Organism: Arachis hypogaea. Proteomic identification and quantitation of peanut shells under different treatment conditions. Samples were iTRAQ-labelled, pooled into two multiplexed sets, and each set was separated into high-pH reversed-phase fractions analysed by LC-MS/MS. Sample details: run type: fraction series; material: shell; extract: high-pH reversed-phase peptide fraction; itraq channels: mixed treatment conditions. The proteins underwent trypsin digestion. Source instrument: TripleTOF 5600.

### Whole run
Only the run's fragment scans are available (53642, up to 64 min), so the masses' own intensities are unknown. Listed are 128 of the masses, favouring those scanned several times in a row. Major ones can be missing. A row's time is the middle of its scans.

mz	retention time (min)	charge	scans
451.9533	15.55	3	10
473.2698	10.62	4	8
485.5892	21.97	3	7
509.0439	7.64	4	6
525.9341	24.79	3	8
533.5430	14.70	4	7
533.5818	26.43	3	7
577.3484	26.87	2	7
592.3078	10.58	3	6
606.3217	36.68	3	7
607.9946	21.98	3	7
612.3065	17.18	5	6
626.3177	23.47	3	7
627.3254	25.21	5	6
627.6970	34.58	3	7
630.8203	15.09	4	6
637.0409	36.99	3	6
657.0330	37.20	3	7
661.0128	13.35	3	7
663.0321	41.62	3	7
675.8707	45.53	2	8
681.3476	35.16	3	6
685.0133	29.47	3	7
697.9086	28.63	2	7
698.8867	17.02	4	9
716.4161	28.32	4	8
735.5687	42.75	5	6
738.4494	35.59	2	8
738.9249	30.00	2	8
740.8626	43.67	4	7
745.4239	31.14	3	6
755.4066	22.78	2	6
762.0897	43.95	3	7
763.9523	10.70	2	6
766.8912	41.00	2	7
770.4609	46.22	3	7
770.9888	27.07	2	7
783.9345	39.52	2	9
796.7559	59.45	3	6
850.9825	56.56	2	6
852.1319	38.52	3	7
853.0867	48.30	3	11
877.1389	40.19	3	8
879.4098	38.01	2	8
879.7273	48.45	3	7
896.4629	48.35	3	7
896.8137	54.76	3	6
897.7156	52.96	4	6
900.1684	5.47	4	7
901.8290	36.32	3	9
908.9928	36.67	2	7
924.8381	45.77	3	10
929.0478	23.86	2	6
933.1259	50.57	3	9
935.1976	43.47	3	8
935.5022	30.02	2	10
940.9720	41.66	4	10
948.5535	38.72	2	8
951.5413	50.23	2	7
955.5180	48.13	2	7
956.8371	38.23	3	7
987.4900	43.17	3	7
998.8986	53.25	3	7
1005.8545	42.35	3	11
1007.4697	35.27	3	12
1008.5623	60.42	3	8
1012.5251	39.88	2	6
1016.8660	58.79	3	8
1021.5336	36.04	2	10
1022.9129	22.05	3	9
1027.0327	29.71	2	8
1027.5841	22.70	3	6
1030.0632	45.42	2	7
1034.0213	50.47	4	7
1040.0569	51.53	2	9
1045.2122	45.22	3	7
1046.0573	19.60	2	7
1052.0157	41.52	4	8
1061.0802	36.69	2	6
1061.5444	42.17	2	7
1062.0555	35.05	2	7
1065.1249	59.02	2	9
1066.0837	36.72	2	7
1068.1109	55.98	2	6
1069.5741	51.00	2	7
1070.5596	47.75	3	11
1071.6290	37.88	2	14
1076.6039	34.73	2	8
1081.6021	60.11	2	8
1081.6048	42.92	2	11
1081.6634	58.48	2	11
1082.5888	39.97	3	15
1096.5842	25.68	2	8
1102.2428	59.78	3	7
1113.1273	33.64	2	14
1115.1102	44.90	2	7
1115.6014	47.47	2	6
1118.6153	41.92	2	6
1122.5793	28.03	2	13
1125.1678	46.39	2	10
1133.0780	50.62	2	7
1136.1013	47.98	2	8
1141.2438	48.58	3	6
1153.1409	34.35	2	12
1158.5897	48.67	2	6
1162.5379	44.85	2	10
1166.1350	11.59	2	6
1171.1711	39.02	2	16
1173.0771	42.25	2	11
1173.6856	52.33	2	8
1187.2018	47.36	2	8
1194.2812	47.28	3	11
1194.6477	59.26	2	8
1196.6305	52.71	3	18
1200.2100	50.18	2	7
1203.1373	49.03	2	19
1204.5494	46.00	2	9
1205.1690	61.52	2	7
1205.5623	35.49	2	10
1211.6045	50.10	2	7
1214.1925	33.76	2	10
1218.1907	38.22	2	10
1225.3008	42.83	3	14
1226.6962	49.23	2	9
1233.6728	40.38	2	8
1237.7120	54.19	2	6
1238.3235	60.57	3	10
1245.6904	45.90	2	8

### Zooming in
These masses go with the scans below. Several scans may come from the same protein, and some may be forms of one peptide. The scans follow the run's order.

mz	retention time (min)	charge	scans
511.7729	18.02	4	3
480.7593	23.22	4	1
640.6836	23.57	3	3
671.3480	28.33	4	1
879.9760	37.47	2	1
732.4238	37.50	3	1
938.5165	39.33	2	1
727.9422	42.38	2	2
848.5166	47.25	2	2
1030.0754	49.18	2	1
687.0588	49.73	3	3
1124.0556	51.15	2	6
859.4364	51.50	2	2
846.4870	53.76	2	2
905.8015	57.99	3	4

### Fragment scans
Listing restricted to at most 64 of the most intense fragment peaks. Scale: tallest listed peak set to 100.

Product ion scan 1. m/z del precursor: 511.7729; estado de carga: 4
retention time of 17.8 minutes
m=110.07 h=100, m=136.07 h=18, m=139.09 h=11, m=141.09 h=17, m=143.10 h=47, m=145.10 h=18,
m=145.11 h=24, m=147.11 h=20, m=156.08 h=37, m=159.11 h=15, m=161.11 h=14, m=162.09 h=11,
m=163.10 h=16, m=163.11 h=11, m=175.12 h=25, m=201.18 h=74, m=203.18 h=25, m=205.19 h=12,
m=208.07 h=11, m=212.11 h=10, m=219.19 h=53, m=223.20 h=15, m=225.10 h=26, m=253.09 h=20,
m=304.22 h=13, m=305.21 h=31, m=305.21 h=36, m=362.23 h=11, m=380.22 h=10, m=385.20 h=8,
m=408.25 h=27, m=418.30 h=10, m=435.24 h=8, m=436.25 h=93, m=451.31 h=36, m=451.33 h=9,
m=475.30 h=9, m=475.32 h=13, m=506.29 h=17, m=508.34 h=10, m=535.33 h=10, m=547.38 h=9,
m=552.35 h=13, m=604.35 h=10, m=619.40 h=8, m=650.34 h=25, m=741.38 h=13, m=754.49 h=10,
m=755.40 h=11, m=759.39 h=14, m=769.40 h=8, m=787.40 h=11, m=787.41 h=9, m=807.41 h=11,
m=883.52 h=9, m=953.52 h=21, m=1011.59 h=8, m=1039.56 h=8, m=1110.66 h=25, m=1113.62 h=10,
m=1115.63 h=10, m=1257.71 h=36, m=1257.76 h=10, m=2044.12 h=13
Suggested sequence: [iTRAQ8plex]-MVNHFVEEFK[iTRAQ8plex]R [probable, 95%]
Protein: Heat shock cognate 70 kDa protein (Ahy_B04g071773, A0A444ZLL1)
Fragment matches: 110.07 [imm(H)], 175.12 [y(1)], 385.20 [b(4)-NH3++], 408.25 [a(1)], 436.25 [b(1)], 535.33 [b(2)], 754.49 [y(3)], 755.40 [y(9)++], 769.40 [b(4)-NH3], 883.52 [y(4)], 2044.12 [prec]

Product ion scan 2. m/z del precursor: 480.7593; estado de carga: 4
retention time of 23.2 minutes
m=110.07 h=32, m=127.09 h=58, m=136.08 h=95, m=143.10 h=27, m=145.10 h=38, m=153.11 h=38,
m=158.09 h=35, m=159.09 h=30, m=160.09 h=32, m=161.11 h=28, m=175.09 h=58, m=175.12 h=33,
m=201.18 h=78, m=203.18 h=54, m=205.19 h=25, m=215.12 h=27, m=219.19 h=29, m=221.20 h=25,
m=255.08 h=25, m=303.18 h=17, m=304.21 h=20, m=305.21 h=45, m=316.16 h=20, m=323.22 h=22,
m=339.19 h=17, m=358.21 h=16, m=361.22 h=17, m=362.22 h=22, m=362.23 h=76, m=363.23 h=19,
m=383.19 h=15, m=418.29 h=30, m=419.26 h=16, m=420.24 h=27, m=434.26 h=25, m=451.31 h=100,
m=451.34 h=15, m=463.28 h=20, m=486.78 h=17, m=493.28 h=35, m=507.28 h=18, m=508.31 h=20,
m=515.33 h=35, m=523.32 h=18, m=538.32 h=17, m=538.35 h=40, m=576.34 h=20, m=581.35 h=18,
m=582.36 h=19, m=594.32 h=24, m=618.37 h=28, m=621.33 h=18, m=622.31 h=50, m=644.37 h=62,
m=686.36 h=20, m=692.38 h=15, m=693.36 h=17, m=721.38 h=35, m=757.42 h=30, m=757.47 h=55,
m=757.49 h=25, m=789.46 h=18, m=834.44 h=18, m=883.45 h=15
Suggested sequence: [iTRAQ8plex]-GMEVLVAQSYSK[iTRAQ8plex] [secure, 99%]
Protein: Aspartate aminotransferase (Ahy_A06g030505, A0A445CWF5)
Fragment matches: 136.08 [imm(Y)], 305.21 [cleaved tag], 362.23 [b(1)], 451.31 [y(1)], 493.28 [b(2)], 538.35 [y(2)], 594.32 [a(3)], 622.31 [b(3)], 721.38 [b(4)]

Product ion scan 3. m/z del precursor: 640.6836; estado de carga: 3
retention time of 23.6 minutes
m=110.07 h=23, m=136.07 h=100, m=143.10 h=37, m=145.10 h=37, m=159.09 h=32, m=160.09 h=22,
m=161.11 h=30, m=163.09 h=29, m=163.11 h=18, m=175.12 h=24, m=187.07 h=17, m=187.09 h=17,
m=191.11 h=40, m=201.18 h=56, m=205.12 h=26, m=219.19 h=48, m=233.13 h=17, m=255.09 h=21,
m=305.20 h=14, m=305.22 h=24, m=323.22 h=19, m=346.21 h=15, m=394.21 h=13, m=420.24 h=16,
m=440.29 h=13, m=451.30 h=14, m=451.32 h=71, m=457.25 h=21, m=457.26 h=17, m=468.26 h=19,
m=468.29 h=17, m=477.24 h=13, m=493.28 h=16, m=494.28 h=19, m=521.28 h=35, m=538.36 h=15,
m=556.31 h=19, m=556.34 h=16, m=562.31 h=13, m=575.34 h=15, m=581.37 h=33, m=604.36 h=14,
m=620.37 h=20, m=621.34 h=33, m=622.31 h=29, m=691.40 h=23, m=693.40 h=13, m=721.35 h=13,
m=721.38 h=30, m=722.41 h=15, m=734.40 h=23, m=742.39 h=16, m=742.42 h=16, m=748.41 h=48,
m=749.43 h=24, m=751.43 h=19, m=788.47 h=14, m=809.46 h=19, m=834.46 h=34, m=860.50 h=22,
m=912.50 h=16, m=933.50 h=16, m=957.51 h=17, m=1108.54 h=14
Same neutral mass as scan 2, in a different charge state and at about the same time. Shared peaks include that scan's b(2), b(3), b(4), y(1) and y(2).
Suggested sequence: [iTRAQ8plex]-GMEVLVAQSYSK[iTRAQ8plex] [secure, 99%]
Protein: Aspartate aminotransferase (Ahy_A06g030505, A0A445CWF5)
Fragment matches: 136.07 [imm(Y)], 305.22 [cleaved tag], 451.32 [y(1)], 493.28 [b(2)], 494.28 [y(6)++], 538.36 [y(2)], 622.31 [b(3)], 721.38 [b(4)], 834.46 [b(5)]

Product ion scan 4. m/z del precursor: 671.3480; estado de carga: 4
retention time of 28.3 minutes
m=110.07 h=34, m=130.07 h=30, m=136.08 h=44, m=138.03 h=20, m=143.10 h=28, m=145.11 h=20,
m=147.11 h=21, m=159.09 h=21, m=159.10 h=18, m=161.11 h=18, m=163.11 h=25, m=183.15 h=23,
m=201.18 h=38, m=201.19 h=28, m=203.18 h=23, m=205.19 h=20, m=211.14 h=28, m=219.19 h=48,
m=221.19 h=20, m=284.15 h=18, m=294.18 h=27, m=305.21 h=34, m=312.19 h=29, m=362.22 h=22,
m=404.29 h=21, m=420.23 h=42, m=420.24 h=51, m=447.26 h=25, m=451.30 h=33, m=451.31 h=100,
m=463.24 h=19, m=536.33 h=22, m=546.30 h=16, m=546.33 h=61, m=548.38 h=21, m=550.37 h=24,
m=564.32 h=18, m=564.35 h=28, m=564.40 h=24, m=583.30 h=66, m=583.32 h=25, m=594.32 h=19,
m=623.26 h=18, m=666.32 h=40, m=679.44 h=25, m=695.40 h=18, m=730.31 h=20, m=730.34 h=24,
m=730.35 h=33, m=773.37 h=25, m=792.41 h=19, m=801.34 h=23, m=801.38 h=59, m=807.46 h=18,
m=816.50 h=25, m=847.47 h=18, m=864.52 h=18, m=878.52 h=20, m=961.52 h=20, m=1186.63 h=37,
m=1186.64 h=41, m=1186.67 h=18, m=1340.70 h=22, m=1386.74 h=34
Suggested sequence: [iTRAQ8plex]-DYM[Oxidation]APSTPITVPWSHDLK[iTRAQ8plex] [secure, 99%]
Protein: Inosine-5'-monophosphate dehydrogenase (Ahy_A02g006598, A0A445EAD2)
Fragment matches: 110.07 [imm(H)], 136.08 [imm(Y)], 420.24 [b(1)], 451.31 [y(1)], 564.40 [y(2)], 583.30 [b(2)], 623.26 [internal PWSHD], 679.44 [y(3)], 730.34 [b(3)], 801.38 [b(4)], 816.50 [y(4)], 1186.64 [y(7)]

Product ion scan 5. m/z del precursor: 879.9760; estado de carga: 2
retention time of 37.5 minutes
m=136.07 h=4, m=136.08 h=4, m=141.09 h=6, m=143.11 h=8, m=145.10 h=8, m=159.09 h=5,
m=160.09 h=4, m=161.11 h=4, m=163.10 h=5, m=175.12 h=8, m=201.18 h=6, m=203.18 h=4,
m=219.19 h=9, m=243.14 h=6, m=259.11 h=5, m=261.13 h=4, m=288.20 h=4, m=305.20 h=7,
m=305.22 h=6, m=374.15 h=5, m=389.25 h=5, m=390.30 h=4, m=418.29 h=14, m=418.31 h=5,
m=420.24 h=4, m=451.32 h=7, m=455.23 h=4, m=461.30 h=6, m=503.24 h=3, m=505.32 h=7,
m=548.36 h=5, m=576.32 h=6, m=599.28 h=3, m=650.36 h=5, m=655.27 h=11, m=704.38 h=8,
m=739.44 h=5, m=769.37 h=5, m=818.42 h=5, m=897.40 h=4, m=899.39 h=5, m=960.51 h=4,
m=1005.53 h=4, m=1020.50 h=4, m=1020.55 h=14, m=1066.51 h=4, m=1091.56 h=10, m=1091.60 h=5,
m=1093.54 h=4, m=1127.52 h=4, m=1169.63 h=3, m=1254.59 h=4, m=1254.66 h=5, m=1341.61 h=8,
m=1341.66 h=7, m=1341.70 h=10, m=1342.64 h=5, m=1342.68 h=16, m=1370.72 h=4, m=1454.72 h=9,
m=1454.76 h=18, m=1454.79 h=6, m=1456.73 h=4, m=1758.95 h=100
Suggested sequence: [iTRAQ8plex]-ISYAPYLEETLR [probable, 90%]
Protein: Importin N-terminal domain-containing protein (Ahy_B10g101403, A0A444WZK5)
Fragment matches: 136.07 [imm(Y)], 175.12 [y(1)], 288.20 [y(2)], 389.25 [y(3)], 390.30 [a(1)], 739.44 [b(4)], 1020.55 [y(8)], 1091.56 [y(9)], 1254.66 [y(10)], 1341.66 [y(11)], 1370.72 [b(9)]

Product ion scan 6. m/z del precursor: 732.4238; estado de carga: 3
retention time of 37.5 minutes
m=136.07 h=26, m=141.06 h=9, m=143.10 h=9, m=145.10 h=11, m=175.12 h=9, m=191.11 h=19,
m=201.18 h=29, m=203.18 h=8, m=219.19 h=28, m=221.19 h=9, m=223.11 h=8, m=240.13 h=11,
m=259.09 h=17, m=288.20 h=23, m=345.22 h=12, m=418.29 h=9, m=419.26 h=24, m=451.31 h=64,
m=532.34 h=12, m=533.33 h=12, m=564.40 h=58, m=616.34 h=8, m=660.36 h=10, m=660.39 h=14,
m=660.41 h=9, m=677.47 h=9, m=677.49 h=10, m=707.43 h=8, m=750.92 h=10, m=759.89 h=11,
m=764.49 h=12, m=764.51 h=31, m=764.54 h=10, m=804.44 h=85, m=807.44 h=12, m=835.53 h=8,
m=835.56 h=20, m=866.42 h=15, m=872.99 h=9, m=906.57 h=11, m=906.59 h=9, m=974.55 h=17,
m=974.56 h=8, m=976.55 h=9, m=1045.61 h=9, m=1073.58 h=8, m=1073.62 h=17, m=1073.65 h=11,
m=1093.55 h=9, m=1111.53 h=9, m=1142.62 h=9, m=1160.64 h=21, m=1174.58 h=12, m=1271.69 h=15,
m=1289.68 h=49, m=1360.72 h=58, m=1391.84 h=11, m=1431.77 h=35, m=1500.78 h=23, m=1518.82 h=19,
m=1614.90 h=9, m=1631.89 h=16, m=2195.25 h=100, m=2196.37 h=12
Suggested sequence: [iTRAQ8plex]-IRDN[Deamidated]GLVSEAASLLK[iTRAQ8plex] [secure, 99%]
Protein: 2-hydroxyacyl-CoA lyase (Ahy_B05g074426, A0A444YYV3)
Fragment matches: 345.22 [b(3)++], 418.29 [y(5)++], 451.31 [y(1)], 564.40 [y(2)], 677.49 [y(3)], 750.92 [b(12)-H2O++], 764.51 [y(4)], 804.44 [b(4)], 807.44 [b(13)-H2O++], 835.56 [y(5)], 872.99 [b(14)++], 906.59 [y(6)], 974.56 [b(6)], 1073.62 [b(7)], 1142.62 [b(8)-H2O], 1160.64 [b(8)], 1271.69 [b(9)-H2O], 1289.68 [b(9)], 1360.72 [b(10)], 1391.84 [y(11)], 1431.77 [b(11)], 1500.78 [b(12)-H2O], 1518.82 [b(12)], 1631.89 [b(13)]

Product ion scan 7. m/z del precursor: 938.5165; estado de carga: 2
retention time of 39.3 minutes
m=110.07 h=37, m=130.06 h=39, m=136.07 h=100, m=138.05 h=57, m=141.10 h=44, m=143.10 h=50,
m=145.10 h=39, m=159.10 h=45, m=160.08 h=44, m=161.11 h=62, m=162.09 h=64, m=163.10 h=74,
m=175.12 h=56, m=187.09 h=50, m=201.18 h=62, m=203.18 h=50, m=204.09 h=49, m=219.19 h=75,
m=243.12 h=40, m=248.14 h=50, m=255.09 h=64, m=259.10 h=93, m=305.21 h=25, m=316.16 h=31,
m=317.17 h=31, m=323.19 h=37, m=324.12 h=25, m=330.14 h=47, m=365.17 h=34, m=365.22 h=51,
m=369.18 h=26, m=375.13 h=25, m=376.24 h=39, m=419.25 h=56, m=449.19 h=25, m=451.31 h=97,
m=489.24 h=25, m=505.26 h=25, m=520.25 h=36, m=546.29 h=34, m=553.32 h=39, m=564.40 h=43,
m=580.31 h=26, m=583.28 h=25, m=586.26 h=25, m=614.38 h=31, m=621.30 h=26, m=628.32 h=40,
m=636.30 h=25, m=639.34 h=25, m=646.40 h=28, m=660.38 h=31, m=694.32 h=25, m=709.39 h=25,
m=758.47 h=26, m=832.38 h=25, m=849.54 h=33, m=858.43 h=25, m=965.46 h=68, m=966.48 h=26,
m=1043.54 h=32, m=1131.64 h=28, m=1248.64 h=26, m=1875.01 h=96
Suggested sequence: none found

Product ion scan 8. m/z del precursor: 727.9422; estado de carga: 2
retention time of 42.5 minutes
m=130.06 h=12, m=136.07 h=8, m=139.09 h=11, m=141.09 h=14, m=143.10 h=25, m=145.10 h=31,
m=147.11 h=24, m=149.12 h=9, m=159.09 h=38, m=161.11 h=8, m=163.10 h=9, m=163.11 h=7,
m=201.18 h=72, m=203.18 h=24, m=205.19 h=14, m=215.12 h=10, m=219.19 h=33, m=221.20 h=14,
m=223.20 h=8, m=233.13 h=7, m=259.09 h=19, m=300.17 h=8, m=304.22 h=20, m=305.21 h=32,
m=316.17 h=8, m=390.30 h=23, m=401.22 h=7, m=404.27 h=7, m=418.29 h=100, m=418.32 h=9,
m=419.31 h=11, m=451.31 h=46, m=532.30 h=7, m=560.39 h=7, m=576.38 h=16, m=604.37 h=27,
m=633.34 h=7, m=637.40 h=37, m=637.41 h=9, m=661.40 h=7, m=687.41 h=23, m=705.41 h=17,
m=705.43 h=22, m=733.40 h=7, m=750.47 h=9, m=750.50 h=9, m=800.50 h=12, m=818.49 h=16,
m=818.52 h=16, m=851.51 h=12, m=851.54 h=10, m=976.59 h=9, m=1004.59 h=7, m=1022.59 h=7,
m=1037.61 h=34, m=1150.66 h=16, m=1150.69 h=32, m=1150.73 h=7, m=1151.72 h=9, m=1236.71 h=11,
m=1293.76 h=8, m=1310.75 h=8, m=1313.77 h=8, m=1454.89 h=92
Suggested sequence: none found

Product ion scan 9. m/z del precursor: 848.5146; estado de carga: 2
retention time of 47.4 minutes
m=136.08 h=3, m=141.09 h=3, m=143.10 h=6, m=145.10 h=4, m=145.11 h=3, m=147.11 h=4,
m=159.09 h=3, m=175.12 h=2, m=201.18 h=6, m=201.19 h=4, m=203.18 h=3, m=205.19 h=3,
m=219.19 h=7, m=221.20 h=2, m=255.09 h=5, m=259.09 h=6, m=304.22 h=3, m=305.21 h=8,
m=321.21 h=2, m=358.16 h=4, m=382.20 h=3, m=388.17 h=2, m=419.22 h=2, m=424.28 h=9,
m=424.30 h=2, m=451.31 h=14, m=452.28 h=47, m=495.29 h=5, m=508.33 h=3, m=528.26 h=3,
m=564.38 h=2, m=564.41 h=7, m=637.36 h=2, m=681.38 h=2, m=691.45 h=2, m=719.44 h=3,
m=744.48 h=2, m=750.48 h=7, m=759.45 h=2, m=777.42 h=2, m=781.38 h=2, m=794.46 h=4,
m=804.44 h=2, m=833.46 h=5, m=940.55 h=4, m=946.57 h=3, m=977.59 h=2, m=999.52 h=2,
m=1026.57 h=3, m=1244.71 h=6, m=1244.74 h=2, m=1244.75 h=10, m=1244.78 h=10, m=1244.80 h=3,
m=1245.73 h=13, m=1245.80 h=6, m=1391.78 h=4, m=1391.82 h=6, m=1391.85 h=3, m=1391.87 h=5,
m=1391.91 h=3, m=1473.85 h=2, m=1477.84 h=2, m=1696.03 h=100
Suggested sequence: [iTRAQ8plex]-FPGLNIWLK[iTRAQ8plex] [secure, 99%]
Protein: Isopenicillin N synthase-like Fe(2+) 2OG dioxygenase domain-containing protein (Ahy_A08g040688, A0A445BZZ1)
Fragment matches: 159.09 [imm(W)], 424.28 [a(1)], 451.31 [y(1)], 452.28 [b(1)], 495.29 [internal PGLNI], 564.41 [y(2)], 681.38 [internal PGLNIW], 719.44 [b(4)], 750.48 [y(3)], 946.57 [b(6)], 977.59 [y(5)], 1244.78 [y(8)], 1245.73 [b(8)]

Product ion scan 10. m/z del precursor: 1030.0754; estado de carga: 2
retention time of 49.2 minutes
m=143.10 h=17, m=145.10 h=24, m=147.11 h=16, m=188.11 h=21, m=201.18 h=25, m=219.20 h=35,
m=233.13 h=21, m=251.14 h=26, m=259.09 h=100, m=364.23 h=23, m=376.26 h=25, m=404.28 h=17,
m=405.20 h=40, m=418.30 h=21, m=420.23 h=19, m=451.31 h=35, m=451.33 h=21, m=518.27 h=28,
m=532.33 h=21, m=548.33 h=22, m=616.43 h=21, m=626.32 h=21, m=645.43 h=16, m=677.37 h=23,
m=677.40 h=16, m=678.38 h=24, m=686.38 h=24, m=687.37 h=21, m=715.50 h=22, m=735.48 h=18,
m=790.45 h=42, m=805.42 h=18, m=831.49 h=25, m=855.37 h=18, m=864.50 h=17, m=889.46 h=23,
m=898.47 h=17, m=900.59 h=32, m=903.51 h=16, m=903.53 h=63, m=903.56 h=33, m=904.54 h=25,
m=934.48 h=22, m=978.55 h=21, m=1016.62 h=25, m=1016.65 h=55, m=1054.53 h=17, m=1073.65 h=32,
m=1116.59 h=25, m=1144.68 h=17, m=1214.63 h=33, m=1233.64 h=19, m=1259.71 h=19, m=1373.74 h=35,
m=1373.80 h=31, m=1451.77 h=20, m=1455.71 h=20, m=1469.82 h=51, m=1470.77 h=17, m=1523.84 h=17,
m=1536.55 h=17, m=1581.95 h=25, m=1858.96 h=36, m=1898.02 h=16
Suggested sequence: [iTRAQ8plex]-LNWLLHFGEPPK[iTRAQ8plex] [uncertain, 55%]
Protein: 2-hydroxyacyl-CoA lyase (Ahy_B05g074426, A0A444YYV3), if the peptide is right
Fragment matches: 418.30 [b(1)], 532.33 [b(6)-H2O++], 645.43 [y(3)], 831.49 [b(4)], 978.55 [y(6)]

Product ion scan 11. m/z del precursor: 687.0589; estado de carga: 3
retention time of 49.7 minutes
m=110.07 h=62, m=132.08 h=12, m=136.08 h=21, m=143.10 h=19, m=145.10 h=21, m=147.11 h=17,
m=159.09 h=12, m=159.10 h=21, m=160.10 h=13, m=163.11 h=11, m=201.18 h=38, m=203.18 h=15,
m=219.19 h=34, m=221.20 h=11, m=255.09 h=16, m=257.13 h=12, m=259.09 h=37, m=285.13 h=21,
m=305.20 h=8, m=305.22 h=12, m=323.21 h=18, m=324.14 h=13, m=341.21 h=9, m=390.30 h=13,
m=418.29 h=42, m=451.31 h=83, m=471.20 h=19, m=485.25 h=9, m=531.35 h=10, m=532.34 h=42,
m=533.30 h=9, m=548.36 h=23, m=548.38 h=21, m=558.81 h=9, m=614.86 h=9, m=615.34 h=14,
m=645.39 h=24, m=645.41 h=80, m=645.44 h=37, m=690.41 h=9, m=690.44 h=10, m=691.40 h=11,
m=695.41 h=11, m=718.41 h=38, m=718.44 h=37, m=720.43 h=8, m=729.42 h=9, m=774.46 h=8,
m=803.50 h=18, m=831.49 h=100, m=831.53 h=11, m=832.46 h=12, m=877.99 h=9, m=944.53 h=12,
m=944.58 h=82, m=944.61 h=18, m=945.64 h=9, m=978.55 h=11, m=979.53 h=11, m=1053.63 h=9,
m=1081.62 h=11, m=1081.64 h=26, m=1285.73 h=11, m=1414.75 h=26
Suggested sequence: [iTRAQ8plex]-LNWLLHFGEPPK[iTRAQ8plex] [secure, 99%]
Protein: 2-hydroxyacyl-CoA lyase (Ahy_B05g074426, A0A444YYV3)
Fragment matches: 110.07 [imm(H)], 285.13 [internal HF], 323.21 [y(3)++], 390.30 [a(1)], 418.29 [b(1)], 451.31 [y(1)], 531.35 [y(2)-NH3], 532.34 [b(2)], 548.36 [y(2)], 614.86 [b(7)++], 645.41 [y(3)], 690.41 [a(3)], 718.41 [b(3)], 774.46 [y(4)], 803.50 [a(4)], 831.49 [b(4)], 944.58 [b(5)], 978.55 [y(6)], 1081.64 [b(6)], 1285.73 [b(8)], 1414.75 [b(9)]

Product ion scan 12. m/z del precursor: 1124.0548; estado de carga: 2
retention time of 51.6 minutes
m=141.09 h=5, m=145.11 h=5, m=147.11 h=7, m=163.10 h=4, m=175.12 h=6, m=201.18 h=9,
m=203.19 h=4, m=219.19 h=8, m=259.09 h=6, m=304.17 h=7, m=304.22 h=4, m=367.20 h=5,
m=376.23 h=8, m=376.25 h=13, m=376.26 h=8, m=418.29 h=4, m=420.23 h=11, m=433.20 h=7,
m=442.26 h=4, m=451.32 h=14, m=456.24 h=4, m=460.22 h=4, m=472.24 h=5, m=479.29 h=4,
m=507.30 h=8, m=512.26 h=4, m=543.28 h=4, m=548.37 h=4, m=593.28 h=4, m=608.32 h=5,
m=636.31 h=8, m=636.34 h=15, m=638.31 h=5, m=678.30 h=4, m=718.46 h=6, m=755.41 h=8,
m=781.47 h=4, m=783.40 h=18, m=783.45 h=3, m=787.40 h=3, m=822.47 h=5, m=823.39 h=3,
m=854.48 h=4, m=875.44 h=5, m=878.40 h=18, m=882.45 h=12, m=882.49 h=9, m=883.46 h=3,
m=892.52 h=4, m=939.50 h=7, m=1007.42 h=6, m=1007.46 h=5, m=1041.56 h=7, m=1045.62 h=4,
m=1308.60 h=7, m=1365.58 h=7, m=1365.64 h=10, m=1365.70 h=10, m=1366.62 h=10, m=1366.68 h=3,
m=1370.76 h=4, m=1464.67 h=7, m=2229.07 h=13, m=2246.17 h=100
Suggested sequence: [iTRAQ8plex]-AMEFVGTTVESLNMEER [secure, 99%]
Protein: Aconitase/3-isopropylmalate dehydratase large subunit alpha/beta/alpha domain-containing protein (Ahy_A08g041269, A0A445C252)
Fragment matches: 175.12 [y(1)], 376.25 [b(1)], 433.20 [y(3)], 479.29 [a(2)], 636.34 [b(3)], 678.30 [y(5)], 755.41 [a(4)], 783.40 [b(4)], 878.40 [y(7)], 939.50 [b(6)], 1007.46 [y(8)], 1308.60 [y(11)], 1365.64 [y(12)], 1464.67 [y(13)]

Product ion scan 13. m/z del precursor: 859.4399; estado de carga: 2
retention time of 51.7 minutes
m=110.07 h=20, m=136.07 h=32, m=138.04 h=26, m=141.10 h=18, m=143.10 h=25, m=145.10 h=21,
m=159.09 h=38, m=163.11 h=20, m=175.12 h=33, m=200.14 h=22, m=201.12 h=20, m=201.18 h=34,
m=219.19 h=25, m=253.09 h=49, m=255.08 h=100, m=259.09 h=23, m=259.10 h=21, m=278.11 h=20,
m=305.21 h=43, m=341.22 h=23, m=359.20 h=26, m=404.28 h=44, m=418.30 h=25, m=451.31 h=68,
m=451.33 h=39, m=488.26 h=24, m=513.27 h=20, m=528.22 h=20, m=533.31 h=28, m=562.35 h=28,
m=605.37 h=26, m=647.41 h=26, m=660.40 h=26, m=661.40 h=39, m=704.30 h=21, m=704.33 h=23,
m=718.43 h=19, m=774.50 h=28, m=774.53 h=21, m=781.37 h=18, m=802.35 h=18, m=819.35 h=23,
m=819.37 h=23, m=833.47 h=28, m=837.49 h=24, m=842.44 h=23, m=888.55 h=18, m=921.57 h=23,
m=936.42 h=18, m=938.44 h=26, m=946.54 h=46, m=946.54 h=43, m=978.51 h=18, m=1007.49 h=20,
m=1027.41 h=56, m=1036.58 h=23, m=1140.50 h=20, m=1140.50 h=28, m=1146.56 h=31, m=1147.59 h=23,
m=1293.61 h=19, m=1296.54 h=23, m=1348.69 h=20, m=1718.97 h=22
Suggested sequence: no peptide assigned

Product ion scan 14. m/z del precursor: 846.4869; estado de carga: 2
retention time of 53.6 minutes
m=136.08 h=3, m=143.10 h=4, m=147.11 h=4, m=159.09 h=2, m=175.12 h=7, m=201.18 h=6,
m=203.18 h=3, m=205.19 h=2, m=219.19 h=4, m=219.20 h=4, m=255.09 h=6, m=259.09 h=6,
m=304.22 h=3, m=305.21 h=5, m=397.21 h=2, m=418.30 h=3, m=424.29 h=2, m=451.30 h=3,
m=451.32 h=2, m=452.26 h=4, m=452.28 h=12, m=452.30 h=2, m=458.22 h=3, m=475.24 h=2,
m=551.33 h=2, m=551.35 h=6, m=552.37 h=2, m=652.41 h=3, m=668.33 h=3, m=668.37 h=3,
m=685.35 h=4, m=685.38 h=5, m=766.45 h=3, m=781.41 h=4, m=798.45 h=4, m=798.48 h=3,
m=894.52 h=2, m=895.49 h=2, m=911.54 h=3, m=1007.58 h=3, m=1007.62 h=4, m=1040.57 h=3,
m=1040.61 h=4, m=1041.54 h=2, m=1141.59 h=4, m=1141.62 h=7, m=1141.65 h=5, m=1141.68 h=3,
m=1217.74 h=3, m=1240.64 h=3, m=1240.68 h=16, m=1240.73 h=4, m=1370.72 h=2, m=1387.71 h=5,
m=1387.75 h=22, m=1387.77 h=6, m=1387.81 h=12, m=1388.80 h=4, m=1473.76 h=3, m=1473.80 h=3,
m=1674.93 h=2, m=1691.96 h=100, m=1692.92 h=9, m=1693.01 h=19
Suggested sequence: [iTRAQ8plex]-FVTEILPIWNR [secure, 99%]
Protein: Riboflavin biosynthesis protein PYRD, chloroplastic (Ahy_B09g094603, A0A444XBP7)
Fragment matches: 159.09 [imm(W)], 175.12 [y(1)], 305.21 [cleaved tag], 424.29 [a(1)], 452.28 [b(1)], 458.22 [y(3)-NH3], 475.24 [y(3)], 551.35 [b(2)], 652.41 [b(3)], 685.38 [y(5)], 798.45 [y(6)], 894.52 [b(5)], 911.54 [y(7)], 1007.62 [b(6)], 1040.57 [y(8)], 1141.65 [y(9)], 1217.74 [b(8)], 1240.68 [y(10)], 1691.96 [prec]

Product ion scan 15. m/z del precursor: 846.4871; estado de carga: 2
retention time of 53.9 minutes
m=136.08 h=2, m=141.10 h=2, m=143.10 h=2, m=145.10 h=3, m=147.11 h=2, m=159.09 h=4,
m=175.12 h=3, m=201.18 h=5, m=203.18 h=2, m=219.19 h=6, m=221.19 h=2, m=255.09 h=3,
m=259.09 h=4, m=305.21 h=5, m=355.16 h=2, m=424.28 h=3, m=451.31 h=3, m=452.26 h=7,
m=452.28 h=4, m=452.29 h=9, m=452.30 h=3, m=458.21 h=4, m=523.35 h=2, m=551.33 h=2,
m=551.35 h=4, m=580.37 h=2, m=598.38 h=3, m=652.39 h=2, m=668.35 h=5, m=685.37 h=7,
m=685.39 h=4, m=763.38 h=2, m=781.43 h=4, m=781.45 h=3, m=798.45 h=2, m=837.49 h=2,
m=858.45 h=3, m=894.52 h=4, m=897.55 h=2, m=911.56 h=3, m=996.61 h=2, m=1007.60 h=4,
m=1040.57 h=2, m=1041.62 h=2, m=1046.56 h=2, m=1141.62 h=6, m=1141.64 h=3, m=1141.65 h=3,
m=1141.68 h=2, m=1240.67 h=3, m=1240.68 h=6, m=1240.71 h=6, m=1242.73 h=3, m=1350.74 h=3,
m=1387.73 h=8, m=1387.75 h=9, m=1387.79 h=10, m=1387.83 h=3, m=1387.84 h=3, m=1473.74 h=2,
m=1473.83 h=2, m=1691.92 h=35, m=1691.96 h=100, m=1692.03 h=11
The same precursor as scan 14 and at about the same time. Recurring here: that scan's b(5), b(6), y(1), y(5), y(6), y(7), y(8) and y(9).
Suggested sequence: [iTRAQ8plex]-FVTEILPIWNR [secure, 99%]
Protein: Riboflavin biosynthesis protein PYRD, chloroplastic (Ahy_B09g094603, A0A444XBP7)
Fragment matches: 159.09 [imm(W)], 175.12 [y(1)], 305.21 [cleaved tag], 424.28 [a(1)], 452.28 [b(1)], 458.21 [y(3)-NH3], 523.35 [a(2)], 551.35 [b(2)], 652.39 [b(3)], 668.35 [y(5)-NH3], 685.37 [y(5)], 781.43 [b(4)], 798.45 [y(6)], 837.49 [prec-H2O++], 894.52 [b(5)], 911.56 [y(7)], 1007.60 [b(6)], 1040.57 [y(8)], 1141.64 [y(9)], 1240.71 [y(10)], 1691.96 [prec]

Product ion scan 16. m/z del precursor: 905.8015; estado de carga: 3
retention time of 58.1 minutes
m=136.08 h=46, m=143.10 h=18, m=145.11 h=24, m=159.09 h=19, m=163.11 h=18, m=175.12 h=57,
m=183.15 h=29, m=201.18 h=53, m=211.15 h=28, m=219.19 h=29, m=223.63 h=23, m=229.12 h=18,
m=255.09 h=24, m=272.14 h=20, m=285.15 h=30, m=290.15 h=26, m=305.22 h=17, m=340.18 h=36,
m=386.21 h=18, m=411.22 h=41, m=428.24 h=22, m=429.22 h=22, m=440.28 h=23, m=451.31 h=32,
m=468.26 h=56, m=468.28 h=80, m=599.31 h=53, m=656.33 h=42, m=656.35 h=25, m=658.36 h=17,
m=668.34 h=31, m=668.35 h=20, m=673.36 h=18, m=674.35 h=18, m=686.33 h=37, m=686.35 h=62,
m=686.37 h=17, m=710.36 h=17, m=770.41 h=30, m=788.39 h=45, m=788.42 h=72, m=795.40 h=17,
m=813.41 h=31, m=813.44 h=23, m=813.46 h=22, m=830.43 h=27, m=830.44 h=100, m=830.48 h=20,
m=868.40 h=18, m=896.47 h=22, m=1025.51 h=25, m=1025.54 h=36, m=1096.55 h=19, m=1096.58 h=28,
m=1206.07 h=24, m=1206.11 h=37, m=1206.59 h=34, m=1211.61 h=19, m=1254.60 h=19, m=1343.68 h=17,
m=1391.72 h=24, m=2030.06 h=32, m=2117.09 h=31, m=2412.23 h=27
Suggested sequence: [iTRAQ8plex]-YMSPIEAVEYGIIDGVIDRDR [secure, 99%]
Protein: ATP-dependent Clp protease proteolytic subunit (Ahy_Scaffold1g107334, A0A444WVF1)
Fragment matches: 136.08 [imm(Y)], 175.12 [y(1)], 183.15 [internal PI-CO], 211.15 [internal PI], 223.63 [y(3)++], 229.12 [internal VE], 272.14 [y(2)-H2O], 290.15 [y(2)], 340.18 [internal PIE], 411.22 [internal PIEA], 428.24 [y(3)-H2O], 429.22 [y(3)-NH3], 440.28 [a(1)], 468.28 [b(1)], 599.31 [b(2)], 656.35 [y(5)-H2O], 658.36 [a(3)], 668.34 [b(3)-H2O], 674.35 [y(5)], 686.35 [b(3)], 813.41 [y(7)-NH3], 830.44 [y(7)], 896.47 [b(5)], 1025.54 [b(6)], 1096.58 [b(7)], 1391.72 [y(12)], 2030.06 [y(18)], 2117.09 [y(19)]

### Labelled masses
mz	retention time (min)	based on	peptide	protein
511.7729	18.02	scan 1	[iTRAQ8plex]-MVNHFVEEFK[iTRAQ8plex]R	Heat shock cognate 70 kDa protein (A0A444ZLL1)
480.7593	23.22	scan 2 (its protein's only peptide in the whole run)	[iTRAQ8plex]-GMEVLVAQSYSK[iTRAQ8plex]	Aspartate aminotransferase (A0A445CWF5) (rests on one peptide)
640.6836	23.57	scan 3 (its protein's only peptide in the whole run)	[iTRAQ8plex]-GMEVLVAQSYSK[iTRAQ8plex]	Aspartate aminotransferase (A0A445CWF5) (rests on one peptide)
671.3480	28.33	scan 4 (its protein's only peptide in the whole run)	[iTRAQ8plex]-DYM[Oxidation]APSTPITVPWSHDLK[iTRAQ8plex]	Inosine-5'-monophosphate dehydrogenase (A0A445EAD2) (rests on one peptide)
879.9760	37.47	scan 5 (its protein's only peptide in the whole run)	[iTRAQ8plex]-ISYAPYLEETLR	Importin N-terminal domain-containing protein (A0A444WZK5) (rests on one peptide)
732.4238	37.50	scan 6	[iTRAQ8plex]-IRDN[Deamidated]GLVSEAASLLK[iTRAQ8plex]	2-hydroxyacyl-CoA lyase (A0A444YYV3)
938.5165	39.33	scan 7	unlabelled	-
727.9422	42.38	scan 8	unlabelled	-
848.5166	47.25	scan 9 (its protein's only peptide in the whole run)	[iTRAQ8plex]-FPGLNIWLK[iTRAQ8plex]	Isopenicillin N synthase-like Fe(2+) 2OG dioxygenase domain-containing protein (A0A445BZZ1) (rests on one peptide)
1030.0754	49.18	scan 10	[iTRAQ8plex]-LNWLLHFGEPPK[iTRAQ8plex] (uncertain)	2-hydroxyacyl-CoA lyase (A0A444YYV3), if the peptide is right
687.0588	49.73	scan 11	[iTRAQ8plex]-LNWLLHFGEPPK[iTRAQ8plex]	2-hydroxyacyl-CoA lyase (A0A444YYV3)
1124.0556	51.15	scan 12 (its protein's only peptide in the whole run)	[iTRAQ8plex]-AMEFVGTTVESLNMEER	Aconitase/3-isopropylmalate dehydratase large subunit alpha/beta/alpha domain-containing protein (A0A445C252) (rests on one peptide)
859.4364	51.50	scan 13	unlabelled	-
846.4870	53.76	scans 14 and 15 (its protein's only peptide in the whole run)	[iTRAQ8plex]-FVTEILPIWNR	Riboflavin biosynthesis protein PYRD, chloroplastic (A0A444XBP7) (rests on one peptide)
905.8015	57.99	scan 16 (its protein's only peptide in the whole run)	[iTRAQ8plex]-YMSPIEAVEYGIIDGVIDRDR	ATP-dependent Clp protease proteolytic subunit (A0A444WVF1) (rests on one peptide)

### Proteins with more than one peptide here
- Scans 6 and 11: 2 peptides of 2-hydroxyacyl-CoA lyase (Ahy_B05g074426, A0A444YYV3). These scans cover residues 198-212 and 284-295 of its 570 residues. Scan 10 may belong here too.